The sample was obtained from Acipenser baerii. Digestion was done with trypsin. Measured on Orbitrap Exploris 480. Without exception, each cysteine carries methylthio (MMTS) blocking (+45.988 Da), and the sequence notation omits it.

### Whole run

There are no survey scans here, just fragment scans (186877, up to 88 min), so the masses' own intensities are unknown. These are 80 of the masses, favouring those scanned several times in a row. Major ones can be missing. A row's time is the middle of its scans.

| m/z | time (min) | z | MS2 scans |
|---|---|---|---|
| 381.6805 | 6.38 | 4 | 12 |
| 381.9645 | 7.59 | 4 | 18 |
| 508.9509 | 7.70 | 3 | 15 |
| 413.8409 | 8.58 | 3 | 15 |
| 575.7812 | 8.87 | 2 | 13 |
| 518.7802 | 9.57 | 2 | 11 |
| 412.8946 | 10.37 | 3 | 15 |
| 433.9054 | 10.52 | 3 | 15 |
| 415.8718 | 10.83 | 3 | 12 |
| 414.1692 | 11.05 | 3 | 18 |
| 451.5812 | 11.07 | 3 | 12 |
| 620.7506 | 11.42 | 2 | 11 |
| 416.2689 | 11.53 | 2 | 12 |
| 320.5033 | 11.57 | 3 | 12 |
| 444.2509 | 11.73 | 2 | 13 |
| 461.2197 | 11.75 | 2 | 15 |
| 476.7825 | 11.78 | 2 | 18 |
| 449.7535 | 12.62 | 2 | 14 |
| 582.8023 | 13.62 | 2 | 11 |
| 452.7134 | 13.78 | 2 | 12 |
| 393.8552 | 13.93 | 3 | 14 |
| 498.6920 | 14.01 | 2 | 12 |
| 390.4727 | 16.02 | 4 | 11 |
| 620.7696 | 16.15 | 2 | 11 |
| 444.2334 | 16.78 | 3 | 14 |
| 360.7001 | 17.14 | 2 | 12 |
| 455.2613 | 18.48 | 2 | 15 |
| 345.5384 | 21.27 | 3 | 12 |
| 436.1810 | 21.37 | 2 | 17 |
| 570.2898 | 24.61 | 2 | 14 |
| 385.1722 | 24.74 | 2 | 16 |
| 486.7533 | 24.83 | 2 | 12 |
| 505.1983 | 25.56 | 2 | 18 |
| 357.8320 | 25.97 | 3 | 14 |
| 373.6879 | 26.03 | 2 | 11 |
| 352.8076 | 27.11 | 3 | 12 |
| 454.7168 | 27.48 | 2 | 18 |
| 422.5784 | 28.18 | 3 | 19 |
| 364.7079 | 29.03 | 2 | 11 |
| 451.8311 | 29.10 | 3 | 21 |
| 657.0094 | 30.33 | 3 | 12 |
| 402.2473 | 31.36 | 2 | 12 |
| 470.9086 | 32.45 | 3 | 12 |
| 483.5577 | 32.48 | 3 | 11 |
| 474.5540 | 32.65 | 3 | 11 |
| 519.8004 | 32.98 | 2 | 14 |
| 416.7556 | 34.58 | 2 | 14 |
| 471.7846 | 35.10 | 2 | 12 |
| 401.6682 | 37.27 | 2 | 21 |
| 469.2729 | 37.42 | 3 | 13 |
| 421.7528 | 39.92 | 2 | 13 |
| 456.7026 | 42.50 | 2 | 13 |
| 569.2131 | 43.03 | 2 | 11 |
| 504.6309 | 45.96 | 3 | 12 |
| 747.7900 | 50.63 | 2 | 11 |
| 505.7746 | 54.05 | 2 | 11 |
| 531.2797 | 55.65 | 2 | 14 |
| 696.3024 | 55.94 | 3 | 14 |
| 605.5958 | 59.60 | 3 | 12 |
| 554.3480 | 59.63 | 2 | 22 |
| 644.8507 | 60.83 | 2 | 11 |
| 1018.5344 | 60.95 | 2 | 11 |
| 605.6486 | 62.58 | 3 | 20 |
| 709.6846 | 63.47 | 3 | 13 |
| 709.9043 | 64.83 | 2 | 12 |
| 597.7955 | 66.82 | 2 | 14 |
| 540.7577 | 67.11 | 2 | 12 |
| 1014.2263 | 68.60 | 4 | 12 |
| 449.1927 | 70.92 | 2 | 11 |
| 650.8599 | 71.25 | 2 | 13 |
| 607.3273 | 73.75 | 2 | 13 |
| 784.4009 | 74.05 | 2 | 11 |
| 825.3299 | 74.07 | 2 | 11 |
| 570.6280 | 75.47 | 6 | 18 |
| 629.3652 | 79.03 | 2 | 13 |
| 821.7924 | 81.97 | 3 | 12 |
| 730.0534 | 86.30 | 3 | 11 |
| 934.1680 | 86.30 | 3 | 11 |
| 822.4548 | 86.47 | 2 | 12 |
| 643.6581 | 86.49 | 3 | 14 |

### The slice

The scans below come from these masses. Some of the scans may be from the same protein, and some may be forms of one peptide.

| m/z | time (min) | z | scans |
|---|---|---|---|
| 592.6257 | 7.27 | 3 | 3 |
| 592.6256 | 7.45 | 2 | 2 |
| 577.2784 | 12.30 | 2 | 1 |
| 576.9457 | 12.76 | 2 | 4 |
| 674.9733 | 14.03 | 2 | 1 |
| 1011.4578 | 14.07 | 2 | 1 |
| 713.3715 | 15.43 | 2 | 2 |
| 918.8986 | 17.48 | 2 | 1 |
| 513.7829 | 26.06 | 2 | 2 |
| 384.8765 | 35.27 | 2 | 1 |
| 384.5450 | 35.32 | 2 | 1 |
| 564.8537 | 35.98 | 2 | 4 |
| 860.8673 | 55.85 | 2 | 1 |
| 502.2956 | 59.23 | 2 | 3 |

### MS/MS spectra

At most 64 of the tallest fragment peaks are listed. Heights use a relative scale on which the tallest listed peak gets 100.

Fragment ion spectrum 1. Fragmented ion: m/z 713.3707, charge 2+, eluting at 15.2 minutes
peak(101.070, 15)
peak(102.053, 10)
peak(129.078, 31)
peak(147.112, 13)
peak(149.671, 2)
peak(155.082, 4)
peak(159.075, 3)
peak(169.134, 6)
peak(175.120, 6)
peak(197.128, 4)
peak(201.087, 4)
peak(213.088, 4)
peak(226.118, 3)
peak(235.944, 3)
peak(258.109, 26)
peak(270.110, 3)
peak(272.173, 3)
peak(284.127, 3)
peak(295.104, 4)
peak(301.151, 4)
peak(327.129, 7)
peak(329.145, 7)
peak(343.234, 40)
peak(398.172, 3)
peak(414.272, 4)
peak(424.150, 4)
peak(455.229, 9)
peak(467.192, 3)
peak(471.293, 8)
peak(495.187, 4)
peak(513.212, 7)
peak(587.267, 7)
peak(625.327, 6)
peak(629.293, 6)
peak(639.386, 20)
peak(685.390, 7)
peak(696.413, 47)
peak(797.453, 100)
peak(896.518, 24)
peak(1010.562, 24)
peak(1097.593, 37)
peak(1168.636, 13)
Top hit: GAEASNVTGPAGAPVK - high, 99%
Protein: Y-box-binding protein 2-B-like isoform X1 (ybx2-a, A0AAD8CPE4, Acipenser oxyrinchus)
What each peak is: y(1)+ +K 147.112, y(3)+ +PV 343.234, y(4)+ +A 414.272, y(5)+ +G 471.293, y(7)+ +PA 639.386, y(8)+ +G 696.413, y(9)+ +T 797.453, y(10)+ +V 896.518, y(11)+ +N 1010.562, y(12)+ +S 1097.593, y(13)+ +A 1168.636, b(3)+ +GAE 258.109, b(4)+ +A 329.145, b(7)+ +SNV 629.293, b(5)-H2O+ 398.172, a(2)+ 101.070, a(4)+ 301.151, int. GP 155.082, int. AS 159.075, int. PV-CO 169.134, int. PV 197.128, int. AE 201.087, int. GPA 226.118

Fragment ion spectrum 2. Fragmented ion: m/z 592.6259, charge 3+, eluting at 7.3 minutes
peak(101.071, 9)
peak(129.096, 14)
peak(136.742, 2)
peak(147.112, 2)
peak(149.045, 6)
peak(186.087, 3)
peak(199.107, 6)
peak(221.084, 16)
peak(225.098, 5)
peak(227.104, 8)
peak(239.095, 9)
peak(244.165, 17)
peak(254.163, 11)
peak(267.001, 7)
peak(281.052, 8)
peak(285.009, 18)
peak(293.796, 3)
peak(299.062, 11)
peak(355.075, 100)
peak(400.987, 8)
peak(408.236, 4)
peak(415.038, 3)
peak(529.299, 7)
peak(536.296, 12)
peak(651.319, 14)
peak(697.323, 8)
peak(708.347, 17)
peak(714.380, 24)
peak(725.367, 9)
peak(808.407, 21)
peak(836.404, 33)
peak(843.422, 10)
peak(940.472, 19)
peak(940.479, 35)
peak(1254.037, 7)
Top hit: RPPGQDGQPEGQGVEPK - high, 99%
Protein: Y-box-binding protein 2-B-like isoform X1 (ybx2-a, A0AAD8CPE4, Acipenser oxyrinchus)
What each peak is: y(1)+ +K 147.112, y(2)+ +P 244.165, y(5)+ +GVE 529.299, y(7)+ +GQ 714.380, y(8)+ +E 843.422, y(9)+ +P 940.472, b(2)+ +RP 254.163, b(4)+ +PG 408.236, b(5)+ +Q 536.296, b(6)+ +D 651.319, b(7)+ +G 708.347, b(8)+ +Q 836.404, a(8)+ 808.407, Q immonium 101.071

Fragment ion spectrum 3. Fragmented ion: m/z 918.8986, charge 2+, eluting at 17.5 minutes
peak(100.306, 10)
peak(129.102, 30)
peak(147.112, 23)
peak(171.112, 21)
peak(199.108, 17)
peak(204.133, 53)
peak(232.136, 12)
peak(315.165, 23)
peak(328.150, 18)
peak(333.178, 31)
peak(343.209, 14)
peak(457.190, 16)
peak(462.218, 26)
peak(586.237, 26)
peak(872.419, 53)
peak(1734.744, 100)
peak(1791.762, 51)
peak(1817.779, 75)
Top hit: TPEEEEKEEAAMEEGK selected as M+1 - high, 99%
Protein: Histone-binding protein N1/N2 (EOD39_6539, A0A444U9T8, Acipenser ruthenus)
What each peak is: y(1)+ +K 147.112, y(2)+ +G 204.133, y(3)+ +E 333.178, y(4)+ +E 462.218, y(15)+ 1734.744, b(2)+ +TP 199.108, b(3)+ +E 328.150, b(4)+ +E 457.190, b(5)+ +E 586.237, y(1)-H2O+ 129.102, y(3)-H2O+ 315.165, a(2)+ 171.112

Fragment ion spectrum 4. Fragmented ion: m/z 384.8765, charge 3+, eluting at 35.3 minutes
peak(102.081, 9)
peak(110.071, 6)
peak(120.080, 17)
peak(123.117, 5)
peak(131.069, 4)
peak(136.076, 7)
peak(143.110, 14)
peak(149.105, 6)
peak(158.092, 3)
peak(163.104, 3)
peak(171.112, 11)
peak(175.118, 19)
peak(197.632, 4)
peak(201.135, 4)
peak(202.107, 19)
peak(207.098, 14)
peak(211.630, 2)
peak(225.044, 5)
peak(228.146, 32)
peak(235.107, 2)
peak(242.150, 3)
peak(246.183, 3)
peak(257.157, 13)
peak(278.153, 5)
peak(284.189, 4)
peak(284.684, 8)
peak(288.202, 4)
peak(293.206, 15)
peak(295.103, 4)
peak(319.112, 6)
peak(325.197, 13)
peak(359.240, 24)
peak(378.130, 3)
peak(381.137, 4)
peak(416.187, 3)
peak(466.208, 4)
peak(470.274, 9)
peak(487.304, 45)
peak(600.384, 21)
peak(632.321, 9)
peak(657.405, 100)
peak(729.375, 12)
Top hit: RAPPPFFYR selected as M+2 - fairly high, 95%
Protein: Y-box-binding protein 2-B-like isoform X1 (ybx2-a, A0AAD8CPE4, Acipenser oxyrinchus)
What each peak is: y(1)+ +R 175.118, y(4)+ +FFY 632.321, y(5)+ +P 729.375, b(2)+ +RA 228.146, b(3)+ +P 325.197, b(3)++ 163.104, b(4)++ +P 211.630, y(1)-NH3+ 158.092, F immonium 120.080, Y immonium 136.076

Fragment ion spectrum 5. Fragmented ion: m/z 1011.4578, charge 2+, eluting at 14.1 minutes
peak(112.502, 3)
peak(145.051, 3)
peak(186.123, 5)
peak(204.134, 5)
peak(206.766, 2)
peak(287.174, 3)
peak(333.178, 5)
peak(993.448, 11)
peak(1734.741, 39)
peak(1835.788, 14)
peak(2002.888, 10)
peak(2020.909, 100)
Top hit: GKTPEEEEKEEAAMEEGK selected as M+1 - low, 60%
Protein: Histone-binding protein N1/N2 (EOD39_6539, A0A444U9T8, Acipenser ruthenus), if the peptide is right
What each peak is: y(2)+ +GK 204.134, y(3)+ +E 333.178, y(15)+ 1734.741, y(16)+ +T 1835.788, b(2)+ +GK 186.123, b(3)+ +T 287.174, parent+ 2020.909

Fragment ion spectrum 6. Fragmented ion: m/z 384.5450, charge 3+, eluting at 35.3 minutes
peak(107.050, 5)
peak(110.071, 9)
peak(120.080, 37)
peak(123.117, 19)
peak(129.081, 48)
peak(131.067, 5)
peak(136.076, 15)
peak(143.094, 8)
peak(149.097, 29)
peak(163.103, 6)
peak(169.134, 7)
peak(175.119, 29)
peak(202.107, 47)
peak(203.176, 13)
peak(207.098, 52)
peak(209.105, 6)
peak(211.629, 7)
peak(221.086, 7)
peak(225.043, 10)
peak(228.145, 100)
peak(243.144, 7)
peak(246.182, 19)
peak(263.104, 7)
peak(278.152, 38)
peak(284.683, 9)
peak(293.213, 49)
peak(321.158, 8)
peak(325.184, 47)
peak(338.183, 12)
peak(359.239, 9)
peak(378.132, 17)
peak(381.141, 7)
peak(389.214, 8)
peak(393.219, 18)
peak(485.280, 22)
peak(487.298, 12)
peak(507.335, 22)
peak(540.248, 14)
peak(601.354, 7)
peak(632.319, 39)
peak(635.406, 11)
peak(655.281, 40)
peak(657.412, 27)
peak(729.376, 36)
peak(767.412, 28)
Top hit: RAPPPFFYR selected as M+1 - high, 99%
Protein: Y-box-binding protein 2-B-like isoform X1 (ybx2-a, A0AAD8CPE4, Acipenser oxyrinchus)
What each peak is: y(1)+ +R 175.119, y(2)+ +Y 338.183, y(4)+ +FF 632.319, y(5)+ +P 729.376, b(2)+ +RA 228.145, b(3)++ +P 163.103, b(4)++ +P 211.629, y(2)-NH3+ 321.158, F immonium 120.080, Y immonium 136.076

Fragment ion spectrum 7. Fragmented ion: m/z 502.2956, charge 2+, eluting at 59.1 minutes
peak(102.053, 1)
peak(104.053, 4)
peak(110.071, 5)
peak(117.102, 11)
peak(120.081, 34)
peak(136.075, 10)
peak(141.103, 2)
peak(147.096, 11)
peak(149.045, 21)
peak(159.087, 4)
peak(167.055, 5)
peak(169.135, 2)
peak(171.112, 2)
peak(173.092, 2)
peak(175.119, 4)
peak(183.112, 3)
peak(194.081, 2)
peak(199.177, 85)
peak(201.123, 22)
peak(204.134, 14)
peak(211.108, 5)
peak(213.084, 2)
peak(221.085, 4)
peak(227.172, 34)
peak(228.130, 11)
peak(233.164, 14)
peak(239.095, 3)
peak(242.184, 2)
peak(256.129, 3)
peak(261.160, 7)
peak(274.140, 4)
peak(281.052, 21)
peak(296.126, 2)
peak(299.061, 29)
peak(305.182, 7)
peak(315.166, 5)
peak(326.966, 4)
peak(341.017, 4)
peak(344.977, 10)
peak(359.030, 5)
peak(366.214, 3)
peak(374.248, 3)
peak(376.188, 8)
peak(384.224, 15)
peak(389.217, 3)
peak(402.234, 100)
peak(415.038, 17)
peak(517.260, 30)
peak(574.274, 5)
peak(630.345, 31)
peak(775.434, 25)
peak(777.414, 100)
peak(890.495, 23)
Top hit: ILFLDPTGK - high, 99%
Protein: Thioredoxin domain-containing protein 12 (Txndc12, A0AAD8G0J2, Acipenser oxyrinchus)
What each peak is: y(2)+ +GK 204.134, y(3)+ +T 305.182, y(4)+ +P 402.234, y(5)+ +D 517.260, y(6)+ +L 630.345, y(7)+ +F 777.414, y(7)++ 389.217, y(8)+ +L 890.495, b(2)+ +IL 227.172, b(3)+ +F 374.248, y(4)-H2O+ 384.224, a(2)+ 199.177, int. LF-CO 233.164, int. PTG 256.129, int. LF 261.160, int. FLD 376.188, F immonium 120.081

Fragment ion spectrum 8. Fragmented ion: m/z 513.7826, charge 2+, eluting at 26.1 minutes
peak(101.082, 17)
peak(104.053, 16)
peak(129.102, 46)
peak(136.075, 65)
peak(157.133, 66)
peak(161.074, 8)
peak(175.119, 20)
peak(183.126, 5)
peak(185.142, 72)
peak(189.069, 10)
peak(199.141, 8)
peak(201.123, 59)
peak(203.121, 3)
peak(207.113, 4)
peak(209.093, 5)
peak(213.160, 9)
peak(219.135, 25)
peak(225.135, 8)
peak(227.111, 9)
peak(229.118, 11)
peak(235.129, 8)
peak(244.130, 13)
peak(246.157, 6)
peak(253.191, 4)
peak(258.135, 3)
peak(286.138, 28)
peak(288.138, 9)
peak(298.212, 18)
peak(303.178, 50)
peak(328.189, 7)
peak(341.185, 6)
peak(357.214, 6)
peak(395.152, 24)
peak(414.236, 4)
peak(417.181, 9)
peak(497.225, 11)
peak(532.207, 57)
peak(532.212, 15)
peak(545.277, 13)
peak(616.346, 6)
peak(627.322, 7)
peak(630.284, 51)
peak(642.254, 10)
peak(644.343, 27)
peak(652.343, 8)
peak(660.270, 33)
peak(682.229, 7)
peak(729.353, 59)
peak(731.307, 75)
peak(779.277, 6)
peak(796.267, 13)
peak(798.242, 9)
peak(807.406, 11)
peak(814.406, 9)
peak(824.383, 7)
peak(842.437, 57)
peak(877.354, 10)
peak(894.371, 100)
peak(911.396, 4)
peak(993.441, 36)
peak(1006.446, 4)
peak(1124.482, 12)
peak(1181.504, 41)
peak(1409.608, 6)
Top hit: AIIVDPDQR - fairly high, 90%
Protein: Fructose-1,6-bisphosphatase 1 (A0A0C4FSS2, Acipenser baerii)
What each peak is: y(1)+ +R 175.119, y(2)+ +Q 303.178, y(4)++ +PD 258.135, y(5)+ +D 630.284, y(6)+ +V 729.353, y(7)+ +I 842.437, b(3)+ +AII 298.212, a(2)+ 157.133, int. IVD 328.189
Probable second peptide in the scan: KDIGMVYAQHCAR (3+), giving b(2)+ 244.130, y(2)+ 246.157, b(3)+ 357.214, y(3)+ 395.152, b(4)+ 414.236, y(4)+ 532.212, b(5)+ 545.277, b(6)+ 644.343, y(5)+ 660.270, y(6)+ 731.307, b(7)+ 807.406, y(7)+ 894.371, y(8)+ 993.441, y(9)+ 1124.482, y(10)+ 1181.504, y(12)+ 1409.608

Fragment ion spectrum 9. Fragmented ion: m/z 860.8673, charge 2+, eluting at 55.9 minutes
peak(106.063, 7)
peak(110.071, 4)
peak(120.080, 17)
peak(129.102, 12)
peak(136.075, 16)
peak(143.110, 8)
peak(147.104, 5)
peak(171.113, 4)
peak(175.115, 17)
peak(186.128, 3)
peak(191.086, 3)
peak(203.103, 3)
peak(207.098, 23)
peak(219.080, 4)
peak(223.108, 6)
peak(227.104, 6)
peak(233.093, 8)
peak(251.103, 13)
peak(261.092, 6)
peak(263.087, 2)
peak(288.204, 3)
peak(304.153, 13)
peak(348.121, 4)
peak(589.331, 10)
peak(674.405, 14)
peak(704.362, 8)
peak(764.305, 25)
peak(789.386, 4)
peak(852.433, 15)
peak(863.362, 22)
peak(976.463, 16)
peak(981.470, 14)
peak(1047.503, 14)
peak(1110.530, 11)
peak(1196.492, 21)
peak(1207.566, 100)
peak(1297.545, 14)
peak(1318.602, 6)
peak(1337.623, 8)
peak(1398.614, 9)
Top hit: SSFTTCALVSEEDER selected as M+1 - high, 99%
Protein: Fructose-1,6-bisphosphatase 1 (A0A0C4FSS2, Acipenser baerii)
What each peak is: y(6)+ 764.305, y(7)+ +V 863.362, y(8)+ +L 976.463, y(9)+ +A 1047.503, y(10)+ +C 1196.492, y(11)+ +T 1297.545, y(12)+ +T 1398.614, F immonium 120.080

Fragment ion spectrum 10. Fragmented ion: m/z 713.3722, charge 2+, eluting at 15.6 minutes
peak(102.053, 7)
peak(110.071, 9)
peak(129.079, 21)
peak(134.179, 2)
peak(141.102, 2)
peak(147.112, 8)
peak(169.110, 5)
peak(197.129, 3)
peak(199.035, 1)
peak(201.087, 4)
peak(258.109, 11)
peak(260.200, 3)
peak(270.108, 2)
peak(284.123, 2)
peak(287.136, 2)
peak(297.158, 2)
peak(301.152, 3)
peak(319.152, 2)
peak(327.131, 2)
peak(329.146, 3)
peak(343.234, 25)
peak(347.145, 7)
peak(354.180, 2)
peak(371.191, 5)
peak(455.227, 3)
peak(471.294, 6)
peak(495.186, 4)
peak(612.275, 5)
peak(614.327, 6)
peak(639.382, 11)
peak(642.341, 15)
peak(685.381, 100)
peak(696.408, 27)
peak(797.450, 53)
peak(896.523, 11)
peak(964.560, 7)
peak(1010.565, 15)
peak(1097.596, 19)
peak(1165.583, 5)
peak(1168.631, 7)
The same precursor as scan 1 and at about the same time. Shared peaks include that scan's y(5)+, y(7)+, y(8)+, y(9)+, y(10)+, y(11)+, y(12)+ and y(13)+.
Top hit: GAEASNVTGPAGAPVK - high, 99%
Protein: Y-box-binding protein 2-B-like isoform X1 (ybx2-a, A0AAD8CPE4, Acipenser oxyrinchus)
What each peak is: y(1)+ +K 147.112, y(3)+ +PV 343.234, y(5)+ +GA 471.294, y(7)+ +PA 639.382, y(8)+ +G 696.408, y(9)+ +T 797.450, y(10)+ +V 896.523, y(11)+ +N 1010.565, y(12)+ +S 1097.596, y(13)+ +A 1168.631, b(3)+ +GAE 258.109, b(4)+ +A 329.146, a(4)+ 301.152, int. PV 197.129, int. AE 201.087, int. PAGA 297.158

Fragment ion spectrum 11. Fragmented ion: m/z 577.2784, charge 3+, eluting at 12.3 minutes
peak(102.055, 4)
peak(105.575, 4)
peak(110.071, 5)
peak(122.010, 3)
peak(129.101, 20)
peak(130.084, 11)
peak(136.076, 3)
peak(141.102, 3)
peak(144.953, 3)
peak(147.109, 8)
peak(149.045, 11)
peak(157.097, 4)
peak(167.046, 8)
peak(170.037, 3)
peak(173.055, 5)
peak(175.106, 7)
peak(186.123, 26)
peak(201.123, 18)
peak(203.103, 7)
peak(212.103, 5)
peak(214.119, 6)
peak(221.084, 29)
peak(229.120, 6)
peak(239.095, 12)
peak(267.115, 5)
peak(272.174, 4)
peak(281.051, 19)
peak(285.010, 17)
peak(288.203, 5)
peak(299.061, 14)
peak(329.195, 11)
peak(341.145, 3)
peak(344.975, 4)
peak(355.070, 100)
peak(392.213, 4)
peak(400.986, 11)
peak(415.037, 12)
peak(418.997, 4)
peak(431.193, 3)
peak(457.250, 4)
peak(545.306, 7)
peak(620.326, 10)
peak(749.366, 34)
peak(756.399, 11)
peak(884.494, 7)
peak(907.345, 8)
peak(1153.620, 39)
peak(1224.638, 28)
Top hit: TTDGEPNEKDALQPGR selected as M+2 - fairly high, 85%
Protein: a variant or close relative of Fructose-1,6-bisphosphatase 1 (A0A0C4FSS2, Acipenser baerii)
What each peak is: y(3)+ +PGR 329.195, y(4)+ +Q 457.250, y(7)+ +DAL 756.399, y(8)+ +K 884.494, y(11)+ +PNE 1224.638, b(2)+ +TT 203.103, a(2)+ 175.106, E immonium 102.055

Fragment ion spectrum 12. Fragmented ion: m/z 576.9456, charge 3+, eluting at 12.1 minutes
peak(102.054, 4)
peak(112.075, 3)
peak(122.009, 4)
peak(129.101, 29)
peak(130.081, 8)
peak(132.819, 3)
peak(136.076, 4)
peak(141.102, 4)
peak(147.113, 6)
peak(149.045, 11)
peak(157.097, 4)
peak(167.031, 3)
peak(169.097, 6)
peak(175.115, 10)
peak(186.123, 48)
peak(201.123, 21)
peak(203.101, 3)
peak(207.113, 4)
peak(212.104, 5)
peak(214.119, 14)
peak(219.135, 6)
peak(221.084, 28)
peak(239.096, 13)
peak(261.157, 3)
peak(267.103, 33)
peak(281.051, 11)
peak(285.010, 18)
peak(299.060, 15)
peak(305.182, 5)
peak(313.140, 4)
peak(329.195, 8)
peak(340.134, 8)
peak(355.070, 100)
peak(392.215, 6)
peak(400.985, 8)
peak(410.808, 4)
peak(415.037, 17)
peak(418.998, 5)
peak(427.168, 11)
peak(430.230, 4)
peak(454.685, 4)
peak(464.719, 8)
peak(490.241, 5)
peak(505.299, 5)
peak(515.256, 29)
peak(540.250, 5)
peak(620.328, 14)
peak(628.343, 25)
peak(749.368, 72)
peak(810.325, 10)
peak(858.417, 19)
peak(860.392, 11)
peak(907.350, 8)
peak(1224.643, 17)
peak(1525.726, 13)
Top hit: FQHEQGERPDVTTGK - low, 45%; else TTDGEPNEKDALQPGR selected as M+1 - very low, 15%
What each peak is for the leading candidate: y(1)+ +K 147.113, y(3)+ +TG 305.182, y(5)+ +VT 505.299, y(6)+ +D 620.328, y(1)-H2O+ 129.101, y(2)-H2O+ 186.123

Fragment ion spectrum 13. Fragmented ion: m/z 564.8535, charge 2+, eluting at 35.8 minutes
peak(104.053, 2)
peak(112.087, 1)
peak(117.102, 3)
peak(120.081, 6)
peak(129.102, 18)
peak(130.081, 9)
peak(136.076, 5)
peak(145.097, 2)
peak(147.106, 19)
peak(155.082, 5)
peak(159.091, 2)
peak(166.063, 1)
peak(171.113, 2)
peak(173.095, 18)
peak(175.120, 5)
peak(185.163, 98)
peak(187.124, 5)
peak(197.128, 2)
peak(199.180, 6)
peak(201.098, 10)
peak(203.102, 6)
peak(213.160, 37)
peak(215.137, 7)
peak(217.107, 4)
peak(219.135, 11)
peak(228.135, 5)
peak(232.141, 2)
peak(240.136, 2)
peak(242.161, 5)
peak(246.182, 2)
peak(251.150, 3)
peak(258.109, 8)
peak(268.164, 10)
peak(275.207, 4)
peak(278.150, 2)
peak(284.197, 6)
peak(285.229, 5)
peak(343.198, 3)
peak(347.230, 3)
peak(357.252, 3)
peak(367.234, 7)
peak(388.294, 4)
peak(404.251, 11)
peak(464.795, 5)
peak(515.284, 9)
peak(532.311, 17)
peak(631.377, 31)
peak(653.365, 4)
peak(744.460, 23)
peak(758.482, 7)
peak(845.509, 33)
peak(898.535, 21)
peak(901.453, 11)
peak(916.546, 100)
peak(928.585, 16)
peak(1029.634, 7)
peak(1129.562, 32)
Top hit: VLATLVQGTVK - high, 99%
Protein: Y-box-binding protein 2-B-like isoform X1 (ybx2-a, A0AAD8CPE4, Acipenser oxyrinchus)
What each peak is: y(2)+ +VK 246.182, y(3)+ +T 347.230, y(4)+ +G 404.251, y(5)+ +Q 532.311, y(6)+ +V 631.377, y(7)+ +L 744.460, y(8)+ +T 845.509, y(9)+ +A 916.546, y(10)+ +L 1029.634, b(2)+ +VL 213.160, b(3)+ +A 284.197, y(1)-H2O+ 129.102, y(5)-NH3+ 515.284, y(9)-H2O+ 898.535, b(4)-H2O+ 367.234, a(2)+ 185.163, int. TL-H2O 197.128, int. TL 215.137, int. VQ 228.135

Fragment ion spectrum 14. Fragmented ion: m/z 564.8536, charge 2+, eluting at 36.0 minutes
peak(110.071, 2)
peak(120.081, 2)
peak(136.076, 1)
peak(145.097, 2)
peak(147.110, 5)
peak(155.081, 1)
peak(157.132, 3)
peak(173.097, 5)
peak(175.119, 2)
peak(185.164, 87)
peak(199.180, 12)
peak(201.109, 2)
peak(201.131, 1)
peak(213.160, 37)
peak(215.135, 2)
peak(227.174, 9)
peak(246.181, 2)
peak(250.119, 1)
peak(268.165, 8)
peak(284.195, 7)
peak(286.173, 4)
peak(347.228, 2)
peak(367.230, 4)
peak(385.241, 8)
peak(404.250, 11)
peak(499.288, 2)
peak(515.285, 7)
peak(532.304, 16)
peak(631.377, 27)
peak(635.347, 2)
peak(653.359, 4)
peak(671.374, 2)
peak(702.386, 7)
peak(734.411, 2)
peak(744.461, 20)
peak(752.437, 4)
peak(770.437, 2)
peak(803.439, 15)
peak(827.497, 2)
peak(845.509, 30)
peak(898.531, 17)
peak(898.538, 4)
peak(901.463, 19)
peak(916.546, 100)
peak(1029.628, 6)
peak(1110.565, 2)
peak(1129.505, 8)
The same precursor as scan 13 and at about the same time. The peaks in common include that scan's y(3)+, y(4)+, y(5)+, y(6)+, y(7)+, y(8)+, y(9)+ and y(10)+.
Top hit: VLATLVQGTVK - high, 99%
Protein: Y-box-binding protein 2-B-like isoform X1 (ybx2-a, A0AAD8CPE4, Acipenser oxyrinchus)
What each peak is: y(1)+ +K 147.110, y(2)+ +V 246.181, y(3)+ +T 347.228, y(4)+ +G 404.250, y(5)+ +Q 532.304, y(6)+ +V 631.377, y(7)+ +L 744.461, y(8)+ +T 845.509, y(9)+ +A 916.546, y(10)+ +L 1029.628, b(2)+ +VL 213.160, b(3)+ +A 284.195, b(4)+ +T 385.241, y(5)-NH3+ 515.285, y(8)-H2O+ 827.497, y(9)-H2O+ 898.538, b(4)-H2O+ 367.230, a(2)+ 185.164, int. LAT-H2O 268.165, int. LAT 286.173

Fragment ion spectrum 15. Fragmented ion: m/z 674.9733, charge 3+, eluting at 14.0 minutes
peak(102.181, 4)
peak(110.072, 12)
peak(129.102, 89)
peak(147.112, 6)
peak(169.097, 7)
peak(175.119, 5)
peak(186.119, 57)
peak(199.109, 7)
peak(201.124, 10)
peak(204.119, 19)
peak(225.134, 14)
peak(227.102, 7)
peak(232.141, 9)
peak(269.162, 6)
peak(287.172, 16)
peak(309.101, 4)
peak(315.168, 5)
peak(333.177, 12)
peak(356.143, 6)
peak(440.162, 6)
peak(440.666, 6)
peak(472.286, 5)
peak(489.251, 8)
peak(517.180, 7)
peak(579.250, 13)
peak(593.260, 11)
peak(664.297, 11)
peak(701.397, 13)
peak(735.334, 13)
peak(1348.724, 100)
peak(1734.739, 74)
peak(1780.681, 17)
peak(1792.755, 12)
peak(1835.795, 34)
Top hit: GKTPEEEEKEEAAMEEGK selected as M+2 - fairly high, 90%
Protein: Histone-binding protein N1/N2 (EOD39_6539, A0A444U9T8, Acipenser ruthenus)
What each peak is: y(1)+ +K 147.112, y(3)+ +EG 333.177, y(5)+ +ME 593.260, y(6)+ +A 664.297, y(7)+ +A 735.334, y(15)+ 1734.739, y(16)+ +T 1835.795, b(3)+ +GKT 287.172, y(1)-H2O+ 129.102, y(3)-H2O+ 315.168, b(2)-NH3+ 169.097, b(3)-H2O+ 269.162, int. PEE 356.143, int. EEEE 517.180

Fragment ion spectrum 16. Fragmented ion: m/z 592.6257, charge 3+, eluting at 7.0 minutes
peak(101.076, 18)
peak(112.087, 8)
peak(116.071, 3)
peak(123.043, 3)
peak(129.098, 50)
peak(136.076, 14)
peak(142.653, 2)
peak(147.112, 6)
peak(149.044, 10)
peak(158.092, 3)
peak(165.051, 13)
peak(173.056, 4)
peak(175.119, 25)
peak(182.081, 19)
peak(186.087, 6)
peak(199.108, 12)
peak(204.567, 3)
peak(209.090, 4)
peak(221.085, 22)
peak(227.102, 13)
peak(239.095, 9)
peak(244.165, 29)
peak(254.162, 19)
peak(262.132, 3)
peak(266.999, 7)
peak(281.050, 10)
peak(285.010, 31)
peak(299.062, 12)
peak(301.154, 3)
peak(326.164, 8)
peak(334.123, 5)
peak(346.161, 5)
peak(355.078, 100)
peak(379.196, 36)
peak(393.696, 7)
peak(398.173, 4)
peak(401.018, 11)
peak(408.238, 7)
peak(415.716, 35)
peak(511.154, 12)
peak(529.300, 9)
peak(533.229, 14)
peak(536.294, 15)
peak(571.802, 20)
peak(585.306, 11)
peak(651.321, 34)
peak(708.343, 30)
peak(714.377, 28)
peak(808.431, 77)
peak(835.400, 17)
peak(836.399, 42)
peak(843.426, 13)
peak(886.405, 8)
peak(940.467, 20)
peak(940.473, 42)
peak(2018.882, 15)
The same precursor as scan 2 and at about the same time. Recurring here: scan 2's b(7)+, b(8)+, y(1)+, y(2)+, y(5)+, y(7)+, y(8)+ and y(9)+.
Top hit: RPPGQDGQPEGQGVEPK - high, 99%
Protein: Y-box-binding protein 2-B-like isoform X1 (ybx2-a, A0AAD8CPE4, Acipenser oxyrinchus)
What each peak is: y(1)+ +K 147.112, y(2)+ +P 244.165, y(5)+ +GVE 529.300, y(7)+ +GQ 714.377, y(8)+ +E 843.426, y(9)+ +P 940.473, b(2)+ +RP 254.162, b(4)+ +PG 408.238, b(5)+ +Q 536.294, b(6)+ +D 651.321, b(6)++ 326.164, b(7)+ +G 708.343, b(8)+ +Q 836.399, b(7)-NH3++ 346.161, R-NH3 immonium 112.087

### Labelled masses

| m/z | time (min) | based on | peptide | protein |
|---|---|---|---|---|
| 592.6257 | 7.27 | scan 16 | RPPGQDGQPEGQGVEPK | ybx2-a |
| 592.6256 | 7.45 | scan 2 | RPPGQDGQPEGQGVEPK | ybx2-a |
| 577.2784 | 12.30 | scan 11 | TTDGEPNEKDALQPGR selected as M+2 | a variant or close relative of Fructose-1,6-bisphosphatase 1 (A0A0C4FSS2) |
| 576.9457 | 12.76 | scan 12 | FQHEQGERPDVTTGK (only a guess) | - |
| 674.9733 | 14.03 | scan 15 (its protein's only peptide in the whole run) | GKTPEEEEKEEAAMEEGK selected as M+2 | Histone-binding protein N1/N2 (A0A444U9T8) (rests on one peptide) |
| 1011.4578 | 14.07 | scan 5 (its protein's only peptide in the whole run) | GKTPEEEEKEEAAMEEGK selected as M+1 (uncertain) | Histone-binding protein N1/N2 (A0A444U9T8), if the peptide is right (rests on one peptide) |
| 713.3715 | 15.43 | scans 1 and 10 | GAEASNVTGPAGAPVK | ybx2-a |
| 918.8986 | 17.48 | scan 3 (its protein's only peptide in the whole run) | TPEEEEKEEAAMEEGK selected as M+1 | Histone-binding protein N1/N2 (A0A444U9T8) (rests on one peptide) |
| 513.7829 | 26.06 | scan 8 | AIIVDPDQR | Fructose-1,6-bisphosphatase 1 (A0A0C4FSS2) |
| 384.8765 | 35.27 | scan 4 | RAPPPFFYR selected as M+2 | ybx2-a |
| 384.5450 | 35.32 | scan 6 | RAPPPFFYR selected as M+1 | ybx2-a |
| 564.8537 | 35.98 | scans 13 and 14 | VLATLVQGTVK | ybx2-a |
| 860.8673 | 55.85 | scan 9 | SSFTTCALVSEEDER selected as M+1 | Fructose-1,6-bisphosphatase 1 (A0A0C4FSS2) |
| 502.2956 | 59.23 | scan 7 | ILFLDPTGK | Txndc12 |

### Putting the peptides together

- Scans 1, 2, 4, 6, 10, 13, 14 and 16: 4 peptides of Y-box-binding protein 2-B-like isoform X1 (ybx2-a, A0AAD8CPE4, Acipenser oxyrinchus). These scans cover residues 29-39, 94-109, 164-172 and 178-194 of its 237 residues.
- Scans 3 and 15: 2 peptides of Histone-binding protein N1/N2 (EOD39_6539, A0A444U9T8, Acipenser ruthenus). These scans cover residues 196-213 of its 506 residues. Scan 5 may belong here too.
- Scans 8, 9 and 11: 3 peptides of Fructose-1,6-bisphosphatase 1 (A0A0C4FSS2, Acipenser baerii) or of its close relatives.